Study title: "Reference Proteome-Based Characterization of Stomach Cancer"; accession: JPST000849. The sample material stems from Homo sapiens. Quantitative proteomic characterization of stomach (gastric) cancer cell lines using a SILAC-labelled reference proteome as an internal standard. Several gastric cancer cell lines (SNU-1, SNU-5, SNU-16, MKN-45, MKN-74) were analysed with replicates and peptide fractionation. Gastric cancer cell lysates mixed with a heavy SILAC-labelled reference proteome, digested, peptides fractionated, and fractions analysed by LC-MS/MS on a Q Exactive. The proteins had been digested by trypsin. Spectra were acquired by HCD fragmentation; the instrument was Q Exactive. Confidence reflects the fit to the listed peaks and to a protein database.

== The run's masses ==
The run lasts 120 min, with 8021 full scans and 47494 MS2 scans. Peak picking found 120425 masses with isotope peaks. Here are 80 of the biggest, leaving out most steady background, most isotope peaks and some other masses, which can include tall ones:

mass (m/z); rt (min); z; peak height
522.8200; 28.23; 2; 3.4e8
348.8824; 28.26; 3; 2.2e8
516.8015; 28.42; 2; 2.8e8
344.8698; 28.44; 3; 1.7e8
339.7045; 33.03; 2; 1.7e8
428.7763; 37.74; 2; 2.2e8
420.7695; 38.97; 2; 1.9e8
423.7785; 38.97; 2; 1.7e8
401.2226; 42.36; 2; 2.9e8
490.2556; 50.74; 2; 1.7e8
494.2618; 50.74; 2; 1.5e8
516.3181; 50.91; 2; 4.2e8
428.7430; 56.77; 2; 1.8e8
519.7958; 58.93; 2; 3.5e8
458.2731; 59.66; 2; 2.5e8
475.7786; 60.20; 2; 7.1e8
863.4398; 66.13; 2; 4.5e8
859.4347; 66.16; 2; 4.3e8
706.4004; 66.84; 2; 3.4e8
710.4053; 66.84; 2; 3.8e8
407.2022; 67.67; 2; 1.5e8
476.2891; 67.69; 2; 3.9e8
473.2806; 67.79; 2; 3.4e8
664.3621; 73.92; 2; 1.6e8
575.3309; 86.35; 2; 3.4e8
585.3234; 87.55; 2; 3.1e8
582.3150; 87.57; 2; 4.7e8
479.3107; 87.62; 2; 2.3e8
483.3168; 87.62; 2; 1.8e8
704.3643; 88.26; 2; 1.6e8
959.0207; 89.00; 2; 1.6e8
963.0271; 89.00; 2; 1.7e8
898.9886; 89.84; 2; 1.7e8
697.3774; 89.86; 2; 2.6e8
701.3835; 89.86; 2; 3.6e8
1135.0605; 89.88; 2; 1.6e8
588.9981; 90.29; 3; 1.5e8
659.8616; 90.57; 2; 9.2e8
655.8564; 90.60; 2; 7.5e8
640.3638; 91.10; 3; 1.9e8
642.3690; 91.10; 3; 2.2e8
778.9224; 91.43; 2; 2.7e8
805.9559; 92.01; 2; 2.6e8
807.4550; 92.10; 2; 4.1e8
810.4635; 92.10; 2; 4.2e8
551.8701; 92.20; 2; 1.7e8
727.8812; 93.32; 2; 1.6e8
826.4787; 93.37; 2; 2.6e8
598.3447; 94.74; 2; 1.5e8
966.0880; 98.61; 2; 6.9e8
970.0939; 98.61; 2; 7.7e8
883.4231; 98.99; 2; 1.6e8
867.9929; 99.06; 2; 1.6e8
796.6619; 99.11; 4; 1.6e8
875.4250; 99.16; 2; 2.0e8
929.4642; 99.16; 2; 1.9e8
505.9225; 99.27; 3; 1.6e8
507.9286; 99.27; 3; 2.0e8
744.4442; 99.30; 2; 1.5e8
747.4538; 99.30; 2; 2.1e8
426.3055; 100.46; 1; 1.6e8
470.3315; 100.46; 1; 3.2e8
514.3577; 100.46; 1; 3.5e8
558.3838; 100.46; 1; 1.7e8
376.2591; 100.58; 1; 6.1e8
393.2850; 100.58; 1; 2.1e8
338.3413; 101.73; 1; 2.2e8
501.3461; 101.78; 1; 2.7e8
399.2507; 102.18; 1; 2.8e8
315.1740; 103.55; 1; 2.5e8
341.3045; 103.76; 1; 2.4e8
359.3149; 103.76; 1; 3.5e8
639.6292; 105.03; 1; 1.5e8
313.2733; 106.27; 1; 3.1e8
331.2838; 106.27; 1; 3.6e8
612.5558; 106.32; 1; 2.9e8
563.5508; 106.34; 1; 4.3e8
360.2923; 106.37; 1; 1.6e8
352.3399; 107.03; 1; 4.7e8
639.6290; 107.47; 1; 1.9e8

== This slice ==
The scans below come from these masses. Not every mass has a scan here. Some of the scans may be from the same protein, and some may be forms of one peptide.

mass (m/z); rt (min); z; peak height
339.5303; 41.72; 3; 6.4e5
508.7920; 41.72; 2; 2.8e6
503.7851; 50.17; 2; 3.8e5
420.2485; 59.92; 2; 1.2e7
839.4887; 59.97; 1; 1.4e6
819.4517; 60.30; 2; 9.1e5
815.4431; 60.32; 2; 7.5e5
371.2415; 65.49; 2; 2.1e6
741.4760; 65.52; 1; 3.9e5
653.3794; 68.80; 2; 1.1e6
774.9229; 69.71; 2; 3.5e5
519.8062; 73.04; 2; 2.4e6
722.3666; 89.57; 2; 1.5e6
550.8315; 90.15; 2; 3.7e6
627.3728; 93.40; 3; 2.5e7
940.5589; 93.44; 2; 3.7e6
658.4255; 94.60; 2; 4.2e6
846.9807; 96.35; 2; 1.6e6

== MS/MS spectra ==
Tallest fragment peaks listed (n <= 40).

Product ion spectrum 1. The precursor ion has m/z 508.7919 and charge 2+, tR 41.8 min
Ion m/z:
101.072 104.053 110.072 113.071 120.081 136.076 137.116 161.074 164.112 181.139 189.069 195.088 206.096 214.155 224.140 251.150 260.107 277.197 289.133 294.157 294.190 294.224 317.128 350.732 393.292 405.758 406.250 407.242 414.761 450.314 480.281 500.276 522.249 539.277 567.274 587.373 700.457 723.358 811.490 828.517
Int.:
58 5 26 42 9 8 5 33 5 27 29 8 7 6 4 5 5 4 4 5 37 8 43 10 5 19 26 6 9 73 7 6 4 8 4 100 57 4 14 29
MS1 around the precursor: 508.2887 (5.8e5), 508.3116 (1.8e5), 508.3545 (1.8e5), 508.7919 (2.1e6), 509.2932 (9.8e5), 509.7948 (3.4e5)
Interpretation: GMQLHGVLR[Label:13C(6)] 99%
From: Extended synaptotagmin-1 (ESYT1, Q9BSJ8)
Fragment assignments: 587.373 = y(5); 450.314 = y(4); 101.072 = imm. Q; 700.457 = y(6); 317.128 = b(3); 294.190 = y(5)++; 161.074 = a(2); 189.069 = b(2); 828.517 = y(7); 181.139 = y(1); 110.072 = imm. H; 406.250 = y(7)-NH3++; 811.490 = y(7)-NH3; 350.732 = y(6)++; 414.761 = y(7)++; 294.224 = y(2); 539.277 = a(5); 195.088 = int. HG; 480.281 = y(8)++; 407.242 = int. LHGV; 500.276 = p-NH3++; 393.292 = y(3); 104.053 = imm. M; 260.107 = int. MQ; 294.157 = int. HGV; 251.150 = int. LH; 164.112 = y(1)-NH3; 723.358 = b(7); 567.274 = b(5); 277.197 = y(2)-NH3; 289.133 = a(3)

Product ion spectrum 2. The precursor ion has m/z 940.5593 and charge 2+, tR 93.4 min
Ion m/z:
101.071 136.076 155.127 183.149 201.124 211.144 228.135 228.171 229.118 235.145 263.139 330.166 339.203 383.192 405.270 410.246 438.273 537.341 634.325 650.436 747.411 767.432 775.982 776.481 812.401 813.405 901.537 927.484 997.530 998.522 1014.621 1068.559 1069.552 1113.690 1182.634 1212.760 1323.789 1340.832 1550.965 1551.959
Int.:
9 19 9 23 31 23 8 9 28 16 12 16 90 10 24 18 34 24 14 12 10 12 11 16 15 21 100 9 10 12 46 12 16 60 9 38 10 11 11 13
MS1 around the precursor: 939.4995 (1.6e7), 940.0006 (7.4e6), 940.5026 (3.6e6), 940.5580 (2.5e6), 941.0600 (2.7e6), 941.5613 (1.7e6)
Interpretation: DITPLQVVLPNTALHLK[Label:13C(6)15N(2)] 99%
From: Major vault protein (MVP, Q14764)
Fragment assignments: 901.537 = y(8); 339.203 = int. PLQ; 1113.690 = y(10); 1014.621 = y(9); 1212.760 = y(11); 438.273 = int. PLQV; 201.124 = a(2); 229.118 = b(2); 405.270 = y(3); 537.341 = int. PLQVV; 211.144 = int. PL; 183.149 = int. PL-CO; 330.166 = b(3); 776.481 = y(14)++ isotope; 1551.959 = y(14) isotope; 767.432 = b(7); 1550.965 = y(14); 775.982 = y(14)++; 1323.789 = y(12)-NH3; 101.071 = imm. Q; 155.127 = y(1); 228.135 = int. QV

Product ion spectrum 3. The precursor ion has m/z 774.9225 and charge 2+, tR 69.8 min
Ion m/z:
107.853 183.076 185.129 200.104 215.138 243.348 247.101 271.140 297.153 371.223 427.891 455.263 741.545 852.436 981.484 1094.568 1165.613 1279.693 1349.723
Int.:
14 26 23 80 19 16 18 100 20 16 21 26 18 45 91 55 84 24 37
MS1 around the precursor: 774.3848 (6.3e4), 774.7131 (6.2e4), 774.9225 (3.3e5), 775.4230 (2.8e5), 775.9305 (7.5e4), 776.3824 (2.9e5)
Interpretation: AQALAIETEAELQR[Label:13C(6)] 90%
From: Major vault protein (MVP, Q14764)
Fragment assignments: 271.140 = b(3); 981.484 = y(8); 1165.613 = y(10); 200.104 = b(2); 1094.568 = y(9); 852.436 = y(7); 1349.723 = y(12); 183.076 = b(2)-NH3; 455.263 = b(5); 185.129 = int. AL

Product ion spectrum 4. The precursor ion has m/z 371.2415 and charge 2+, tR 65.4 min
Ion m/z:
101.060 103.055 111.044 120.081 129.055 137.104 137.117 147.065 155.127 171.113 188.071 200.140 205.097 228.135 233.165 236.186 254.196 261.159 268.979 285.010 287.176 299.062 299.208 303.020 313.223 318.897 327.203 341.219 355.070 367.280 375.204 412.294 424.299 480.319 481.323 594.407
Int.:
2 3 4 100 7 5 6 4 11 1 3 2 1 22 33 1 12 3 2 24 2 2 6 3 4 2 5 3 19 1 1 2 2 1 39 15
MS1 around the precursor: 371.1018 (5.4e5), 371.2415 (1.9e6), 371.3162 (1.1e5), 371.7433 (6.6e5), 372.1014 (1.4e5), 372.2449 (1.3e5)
Interpretation: FLGGLVK[Label:13C(6)15N(2)] 99%
From: Extended synaptotagmin-1 (ESYT1, Q9BSJ8)
Fragment assignments: 120.081 = imm. F; 481.323 = y(5); 233.165 = a(2); 228.135 = int. LGG; 594.407 = y(6); 254.196 = y(2); 155.127 = y(1); 137.117 = y(1)-H2O; 327.203 = int. GGLV; 341.219 = int. LGGL; 261.159 = b(2); 424.299 = y(4); 236.186 = y(2)-H2O; 367.280 = y(3); 171.113 = int. LG; 375.204 = b(4)

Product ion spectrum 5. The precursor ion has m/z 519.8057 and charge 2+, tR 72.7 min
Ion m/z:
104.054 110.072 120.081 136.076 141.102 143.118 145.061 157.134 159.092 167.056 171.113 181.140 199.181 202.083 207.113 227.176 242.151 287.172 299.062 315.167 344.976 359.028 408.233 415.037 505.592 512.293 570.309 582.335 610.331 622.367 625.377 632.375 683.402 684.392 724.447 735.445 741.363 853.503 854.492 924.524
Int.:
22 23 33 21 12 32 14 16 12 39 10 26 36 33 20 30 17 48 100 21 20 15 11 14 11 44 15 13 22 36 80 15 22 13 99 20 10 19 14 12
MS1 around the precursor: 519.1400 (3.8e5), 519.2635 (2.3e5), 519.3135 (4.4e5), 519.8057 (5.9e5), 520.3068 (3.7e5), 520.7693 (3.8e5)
Interpretation: SGGIVISPFR[Label:13C(6)] 99%
From: Coiled-coil domain-containing protein 6 (CCDC6, Q16204)
Fragment assignments: 724.447 = y(6); 625.377 = y(5); 287.172 = a(4); 512.293 = y(4); 120.081 = imm. F; 202.083 = b(3); 181.140 = y(1); 315.167 = b(4); 145.061 = b(2); 408.233 = y(3)-NH3

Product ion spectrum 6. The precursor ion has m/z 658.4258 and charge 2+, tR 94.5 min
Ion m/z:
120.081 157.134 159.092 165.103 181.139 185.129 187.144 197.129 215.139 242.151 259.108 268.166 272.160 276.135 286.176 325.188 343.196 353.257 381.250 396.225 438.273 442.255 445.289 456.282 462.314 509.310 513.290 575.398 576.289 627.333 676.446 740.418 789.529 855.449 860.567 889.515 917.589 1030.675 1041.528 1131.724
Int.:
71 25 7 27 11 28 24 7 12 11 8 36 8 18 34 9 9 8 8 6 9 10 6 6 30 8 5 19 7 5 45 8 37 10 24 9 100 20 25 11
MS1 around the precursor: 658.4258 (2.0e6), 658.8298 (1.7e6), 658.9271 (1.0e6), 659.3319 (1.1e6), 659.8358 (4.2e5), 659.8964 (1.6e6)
Interpretation: ALTLGALTLPLAR[Label:13C(6)] 99%
From: Extended synaptotagmin-1 (ESYT1, Q9BSJ8)
Fragment assignments: 917.589 = y(9); 676.446 = y(6); 789.529 = y(7); 268.166 = b(3)-H2O; 286.176 = b(3); 462.314 = y(4); 185.129 = b(2); 157.134 = a(2); 187.144 = int. LT-CO; 860.567 = y(8); 1030.675 = y(10); 575.398 = y(5); 215.139 = int. LT; 181.139 = y(1); 1131.724 = y(11); 242.151 = int. LGA; 438.273 = b(5)-H2O; 343.196 = int. TLGA; 272.160 = int. TLG; 509.310 = b(6)-H2O; 381.250 = b(4)-H2O; 197.129 = int. LT-H2O; 445.289 = y(4)-NH3; 456.282 = b(5)

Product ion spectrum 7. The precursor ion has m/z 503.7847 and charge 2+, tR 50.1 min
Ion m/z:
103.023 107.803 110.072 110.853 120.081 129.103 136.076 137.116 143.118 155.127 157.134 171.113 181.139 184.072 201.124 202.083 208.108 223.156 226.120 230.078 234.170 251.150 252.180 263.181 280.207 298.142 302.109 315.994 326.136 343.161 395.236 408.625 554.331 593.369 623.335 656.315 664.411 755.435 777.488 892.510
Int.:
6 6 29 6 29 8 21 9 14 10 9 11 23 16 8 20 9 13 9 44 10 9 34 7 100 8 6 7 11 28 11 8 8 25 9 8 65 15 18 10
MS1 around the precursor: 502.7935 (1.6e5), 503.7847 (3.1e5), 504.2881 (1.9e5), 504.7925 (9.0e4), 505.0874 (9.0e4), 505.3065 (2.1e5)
Interpretation: NDLAVVDVR[Label:13C(6)] 99%
From: Nucleolin (NCL, P19338)
Fragment assignments: 280.207 = y(2); 664.411 = y(6); 230.078 = b(2); 343.161 = b(3); 593.369 = y(5); 181.139 = y(1); 202.083 = a(2); 777.488 = y(7); 143.118 = int. AV-CO; 326.136 = b(3)-NH3; 395.236 = y(3); 171.113 = int. AV; 892.510 = y(8); 263.181 = y(2)-NH3

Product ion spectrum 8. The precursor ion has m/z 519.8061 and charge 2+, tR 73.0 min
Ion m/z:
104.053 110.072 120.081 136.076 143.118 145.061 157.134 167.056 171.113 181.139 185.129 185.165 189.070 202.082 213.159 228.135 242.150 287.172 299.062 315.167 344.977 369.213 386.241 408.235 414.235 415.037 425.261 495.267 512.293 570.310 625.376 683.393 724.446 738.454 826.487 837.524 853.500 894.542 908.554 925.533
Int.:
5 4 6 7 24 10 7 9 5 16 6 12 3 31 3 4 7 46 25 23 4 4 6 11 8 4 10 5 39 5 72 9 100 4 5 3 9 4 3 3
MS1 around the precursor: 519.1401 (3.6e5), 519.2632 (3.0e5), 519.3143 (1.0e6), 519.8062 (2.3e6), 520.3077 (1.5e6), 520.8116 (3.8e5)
Same precursor as scan 5 and at about the same time. Shared peaks include scan 5's b(2), b(3), b(4), y(1), y(4), y(5) and y(6).
Interpretation: SGGIVISPFR[Label:13C(6)] 99%
From: Coiled-coil domain-containing protein 6 (CCDC6, Q16204)
Fragment assignments: 724.446 = y(6); 625.376 = y(5); 287.172 = a(4); 512.293 = y(4); 202.082 = b(3); 143.118 = int. GI-CO; 315.167 = b(4); 181.139 = y(1); 185.165 = int. IV-CO; 408.235 = y(3)-NH3; 145.061 = b(2); 425.261 = y(3); 414.235 = b(5); 386.241 = a(5); 120.081 = imm. F; 495.267 = y(4)-NH3; 171.113 = int. GI; 228.135 = int. GGI; 837.524 = y(7); 213.159 = int. IV

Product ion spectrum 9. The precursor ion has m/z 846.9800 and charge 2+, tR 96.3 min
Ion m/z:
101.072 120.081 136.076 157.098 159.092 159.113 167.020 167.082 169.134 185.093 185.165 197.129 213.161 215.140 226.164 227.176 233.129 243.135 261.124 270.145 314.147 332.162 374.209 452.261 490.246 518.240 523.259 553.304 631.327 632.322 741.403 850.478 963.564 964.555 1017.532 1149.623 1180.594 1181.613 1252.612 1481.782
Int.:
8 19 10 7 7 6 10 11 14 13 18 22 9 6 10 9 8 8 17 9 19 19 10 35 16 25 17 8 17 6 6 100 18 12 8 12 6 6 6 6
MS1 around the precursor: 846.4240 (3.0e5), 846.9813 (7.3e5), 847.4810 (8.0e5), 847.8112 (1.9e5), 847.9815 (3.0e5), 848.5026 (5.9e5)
Interpretation: VLPSFWIPSLTPEAK[Label:13C(6)15N(2)] 99%
From: Nitric oxide synthase-interacting protein (NOSIP, Q9Y314)
Fragment assignments: 850.478 = y(8); 452.261 = y(4); 518.240 = int. PSFW; 197.129 = int. LT-H2O; 120.081 = imm. F; 332.162 = int. PSF; 185.165 = a(2); 963.564 = y(9); 631.327 = int. PSFWI; 185.093 = int. PS; 167.082 = int. PS-H2O; 226.164 = y(2); 213.161 = b(2); 553.304 = y(5); 157.098 = int. PS-CO; 159.092 = imm. W; 215.140 = int. LT

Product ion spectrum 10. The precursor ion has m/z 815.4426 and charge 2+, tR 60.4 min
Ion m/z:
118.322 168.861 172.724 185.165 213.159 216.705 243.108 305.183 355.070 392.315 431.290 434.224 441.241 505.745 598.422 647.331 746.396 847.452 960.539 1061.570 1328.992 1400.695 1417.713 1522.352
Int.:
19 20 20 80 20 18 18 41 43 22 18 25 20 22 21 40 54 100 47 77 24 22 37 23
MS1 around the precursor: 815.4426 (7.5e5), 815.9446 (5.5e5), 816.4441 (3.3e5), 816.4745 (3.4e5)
Interpretation: VLGGNQTLTVNVEGTK 99%
From: Nucleoporin p54 (NUP54, Q7Z3B4)
Fragment assignments: 847.452 = y(8); 185.165 = a(2); 1061.570 = y(10); 746.396 = y(7); 960.539 = y(9); 305.183 = y(3); 647.331 = y(6); 1417.713 = y(14); 434.224 = y(4); 1400.695 = y(14)-NH3; 441.241 = b(5); 213.159 = b(2); 243.108 = int. NQ

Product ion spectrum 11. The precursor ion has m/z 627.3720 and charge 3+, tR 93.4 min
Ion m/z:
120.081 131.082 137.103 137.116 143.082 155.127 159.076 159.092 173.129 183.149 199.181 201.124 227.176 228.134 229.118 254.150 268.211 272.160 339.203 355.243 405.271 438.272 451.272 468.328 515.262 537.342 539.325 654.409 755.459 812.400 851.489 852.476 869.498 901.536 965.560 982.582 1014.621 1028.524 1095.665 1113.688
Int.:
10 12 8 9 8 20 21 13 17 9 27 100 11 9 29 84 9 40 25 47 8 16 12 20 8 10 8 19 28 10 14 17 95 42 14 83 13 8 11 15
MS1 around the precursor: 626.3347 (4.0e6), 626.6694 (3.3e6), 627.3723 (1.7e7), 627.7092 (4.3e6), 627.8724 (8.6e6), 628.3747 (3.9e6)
The same neutral mass as scan 2, at another charge and at about the same time. The peaks in common include scan 2's b(2), y(1), y(3), y(8), y(9) and y(10).
Interpretation: DITPLQVVLPNTALHLK[Label:13C(6)15N(2)] 90%
From: Major vault protein (MVP, Q14764)
Fragment assignments: 201.124 = a(2); 901.536 = y(8); 229.118 = b(2); 339.203 = int. PLQ; 155.127 = y(1); 438.272 = int. PLQV; 1113.688 = y(10); 1014.621 = y(9); 451.272 = y(8)++; 537.342 = int. PLQVV; 268.211 = y(2); 137.116 = y(1)-H2O; 405.271 = y(3)

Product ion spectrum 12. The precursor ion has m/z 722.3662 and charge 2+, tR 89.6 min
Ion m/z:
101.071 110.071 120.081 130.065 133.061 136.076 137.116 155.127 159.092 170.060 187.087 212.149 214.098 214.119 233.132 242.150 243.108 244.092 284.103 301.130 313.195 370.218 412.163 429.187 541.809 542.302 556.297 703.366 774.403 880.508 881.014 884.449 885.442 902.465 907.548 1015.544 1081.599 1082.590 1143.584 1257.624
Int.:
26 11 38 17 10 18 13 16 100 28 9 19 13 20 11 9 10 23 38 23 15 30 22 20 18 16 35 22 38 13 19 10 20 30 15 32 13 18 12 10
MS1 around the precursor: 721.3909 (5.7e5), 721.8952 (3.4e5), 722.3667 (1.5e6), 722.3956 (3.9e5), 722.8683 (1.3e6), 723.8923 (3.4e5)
Interpretation: WNQLQAFWGTGK[Label:13C(6)15N(2)] 99%
From: Nucleoporin p54 (NUP54, Q7Z3B4)
Fragment assignments: 159.092 = imm. W; 284.103 = b(2)-NH3; 120.081 = imm. F; 774.403 = y(7); 556.297 = y(5); 1015.544 = y(9); 370.218 = y(4); 902.465 = y(8); 101.071 = imm. Q; 301.130 = b(2); 412.163 = b(3)-NH3; 703.366 = y(6); 885.442 = y(8)-NH3; 429.187 = b(3); 212.149 = y(2); 155.127 = y(1); 313.195 = y(3); 137.116 = y(1)-H2O; 884.449 = y(8)-H2O; 243.108 = int. NQ; 242.150 = int. QL

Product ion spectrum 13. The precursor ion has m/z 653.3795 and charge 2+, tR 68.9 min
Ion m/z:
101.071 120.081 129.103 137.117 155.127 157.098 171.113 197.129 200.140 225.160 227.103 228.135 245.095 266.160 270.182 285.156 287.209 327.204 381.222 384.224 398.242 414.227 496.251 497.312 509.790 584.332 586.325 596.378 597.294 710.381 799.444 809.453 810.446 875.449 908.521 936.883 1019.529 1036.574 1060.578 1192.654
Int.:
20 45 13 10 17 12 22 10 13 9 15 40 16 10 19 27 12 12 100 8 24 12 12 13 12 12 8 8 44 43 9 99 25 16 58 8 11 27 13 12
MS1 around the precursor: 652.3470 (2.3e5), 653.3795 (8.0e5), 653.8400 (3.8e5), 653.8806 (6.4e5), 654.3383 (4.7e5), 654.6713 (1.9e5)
Interpretation: LGVQVVITDPEK[Label:13C(6)15N(2)] 99%
From: T-complex protein 1 subunit alpha (TCP1, P17987)
Fragment assignments: 381.222 = y(3); 809.453 = y(7); 908.521 = y(8); 597.294 = y(5); 710.381 = y(6); 228.135 = int. VQ; 285.156 = int. GVQ; 1036.574 = y(9); 398.242 = b(4); 171.113 = b(2); 101.071 = imm. Q; 270.182 = b(3); 155.127 = y(1); 227.103 = int. PE; 200.140 = int. VQ-CO; 129.103 = int. GV-CO; 497.312 = b(5); 496.251 = y(4); 509.790 = y(9)-H2O++; 157.098 = int. GV; 327.204 = int. VQV; 1192.654 = y(11); 266.160 = y(2)-H2O; 137.117 = y(1)-H2O; 384.224 = int. GVQV; 596.378 = b(6)

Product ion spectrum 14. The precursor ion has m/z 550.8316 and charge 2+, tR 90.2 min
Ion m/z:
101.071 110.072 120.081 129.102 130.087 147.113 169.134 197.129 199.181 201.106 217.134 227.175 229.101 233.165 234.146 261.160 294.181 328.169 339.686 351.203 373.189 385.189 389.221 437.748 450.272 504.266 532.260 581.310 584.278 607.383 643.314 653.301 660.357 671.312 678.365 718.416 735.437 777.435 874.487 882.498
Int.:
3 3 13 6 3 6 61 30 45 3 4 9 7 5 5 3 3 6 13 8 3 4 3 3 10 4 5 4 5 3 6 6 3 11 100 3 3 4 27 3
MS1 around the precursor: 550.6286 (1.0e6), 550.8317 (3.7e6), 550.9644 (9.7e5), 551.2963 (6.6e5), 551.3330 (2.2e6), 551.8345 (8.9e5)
Interpretation: LIPVPMVGFK 99%
From: Nucleoporin p54 (NUP54, Q7Z3B4)
Fragment assignments: 678.365 = y(6); 169.134 = int. PV-CO; 199.181 = a(2); 197.129 = int. PV; 874.487 = y(8); 120.081 = imm. F; 339.686 = y(6)++; 450.272 = y(4); 227.175 = b(2); 351.203 = y(3); 229.101 = int. PM; 129.102 = y(1)-H2O; 147.113 = y(1); 328.169 = int. VPM; 532.260 = int. PMVGF; 581.310 = y(5); 777.435 = y(7); 385.189 = int. PMVG; 294.181 = y(2); 437.748 = y(8)++; 389.221 = y(7)++; 201.106 = int. PM-CO; 130.087 = y(1)-NH3

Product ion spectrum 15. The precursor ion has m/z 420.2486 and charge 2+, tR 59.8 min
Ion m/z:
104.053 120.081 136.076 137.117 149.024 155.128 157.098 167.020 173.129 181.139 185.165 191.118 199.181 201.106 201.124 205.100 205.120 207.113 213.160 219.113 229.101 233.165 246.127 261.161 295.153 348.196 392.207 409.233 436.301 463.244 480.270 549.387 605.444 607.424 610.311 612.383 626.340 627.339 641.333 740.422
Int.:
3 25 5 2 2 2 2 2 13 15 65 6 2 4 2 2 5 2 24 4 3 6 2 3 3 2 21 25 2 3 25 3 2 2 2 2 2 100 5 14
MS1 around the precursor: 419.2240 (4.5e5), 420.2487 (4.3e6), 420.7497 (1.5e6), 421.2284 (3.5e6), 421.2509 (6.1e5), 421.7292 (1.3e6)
Interpretation: VLFAPMR[Label:13C(6)] 99%
From: Major vault protein (MVP, Q14764)
Fragment assignments: 627.339 = y(5); 185.165 = a(2); 120.081 = imm. F; 480.270 = y(4); 409.233 = y(3); 213.160 = b(2); 392.207 = y(3)-NH3; 181.139 = y(1); 740.422 = y(6); 233.165 = int. LF-CO; 191.118 = int. FA-CO; 201.106 = int. PM-CO; 219.113 = int. FA; 261.161 = int. LF; 463.244 = y(4)-NH3; 229.101 = int. PM; 104.053 = imm. M; 295.153 = y(2)-NH3; 610.311 = y(5)-NH3

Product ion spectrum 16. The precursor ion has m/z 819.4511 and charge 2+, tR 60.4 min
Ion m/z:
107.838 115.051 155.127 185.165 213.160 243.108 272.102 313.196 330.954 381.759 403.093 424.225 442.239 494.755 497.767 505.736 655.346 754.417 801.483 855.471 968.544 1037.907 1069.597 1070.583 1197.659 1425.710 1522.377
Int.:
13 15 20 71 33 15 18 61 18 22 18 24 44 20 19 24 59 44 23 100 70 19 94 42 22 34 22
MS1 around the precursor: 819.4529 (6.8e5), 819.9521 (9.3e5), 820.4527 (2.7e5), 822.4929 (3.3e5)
Relative to scan 10, this peptide measures about 8.02 Da heavier. The peaks in common include scan 10's b(2). Shifted by that mass: that scan's y(3) to 313.196, y(4) to 442.239, y(6) to 655.346, y(7) to 754.417, y(8) to 855.471.
Interpretation: VLGGNQTLTVNVEGTK[Label:13C(6)15N(2)] 99%
From: Nucleoporin p54 (NUP54, Q7Z3B4)
Fragment assignments: 855.471 = y(8); 1069.597 = y(10); 185.165 = a(2); 968.544 = y(9); 313.196 = y(3); 655.346 = y(6); 442.239 = y(4); 754.417 = y(7); 213.160 = b(2); 424.225 = b(5)-NH3; 1197.659 = y(11); 155.127 = y(1); 115.051 = int. GG; 243.108 = int. NQ

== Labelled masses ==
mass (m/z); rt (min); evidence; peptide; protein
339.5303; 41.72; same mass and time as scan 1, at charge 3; GMQLHGVLR[Label:13C(6)]; ESYT1
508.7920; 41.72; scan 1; GMQLHGVLR[Label:13C(6)]; ESYT1
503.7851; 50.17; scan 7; NDLAVVDVR[Label:13C(6)]; NCL
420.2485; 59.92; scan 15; VLFAPMR[Label:13C(6)]; MVP
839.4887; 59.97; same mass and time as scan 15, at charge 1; VLFAPMR[Label:13C(6)]; MVP
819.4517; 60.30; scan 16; VLGGNQTLTVNVEGTK[Label:13C(6)15N(2)]; NUP54
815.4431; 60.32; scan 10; VLGGNQTLTVNVEGTK; NUP54
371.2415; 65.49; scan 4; FLGGLVK[Label:13C(6)15N(2)]; ESYT1
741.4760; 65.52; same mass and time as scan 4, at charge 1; FLGGLVK[Label:13C(6)15N(2)]; ESYT1
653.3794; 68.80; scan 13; LGVQVVITDPEK[Label:13C(6)15N(2)]; TCP1
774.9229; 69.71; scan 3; AQALAIETEAELQR[Label:13C(6)]; MVP
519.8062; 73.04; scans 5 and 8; SGGIVISPFR[Label:13C(6)]; CCDC6
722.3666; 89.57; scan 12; WNQLQAFWGTGK[Label:13C(6)15N(2)]; NUP54
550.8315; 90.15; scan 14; LIPVPMVGFK; NUP54
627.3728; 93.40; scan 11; DITPLQVVLPNTALHLK[Label:13C(6)15N(2)]; MVP
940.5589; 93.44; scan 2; DITPLQVVLPNTALHLK[Label:13C(6)15N(2)]; MVP
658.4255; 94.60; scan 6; ALTLGALTLPLAR[Label:13C(6)]; ESYT1
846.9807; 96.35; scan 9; VLPSFWIPSLTPEAK[Label:13C(6)15N(2)]; NOSIP

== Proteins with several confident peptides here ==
- Scans 1, 4 and 6: 3 peptides of Extended synaptotagmin-1 (ESYT1, Q9BSJ8). These scans cover residues 236-244, 551-563 and 665-671 of its 1104 residues.
- Scans 2, 3, 11 and 15: 3 peptides of Major vault protein (MVP, Q14764). These scans cover residues 43-49, 108-124 and 748-761 of its 893 residues.
- Scans 10, 12, 14 and 16: 3 peptides of Nucleoporin p54 (NUP54, Q7Z3B4). These scans cover residues 141-152, 216-231 and 322-331 of its 507 residues.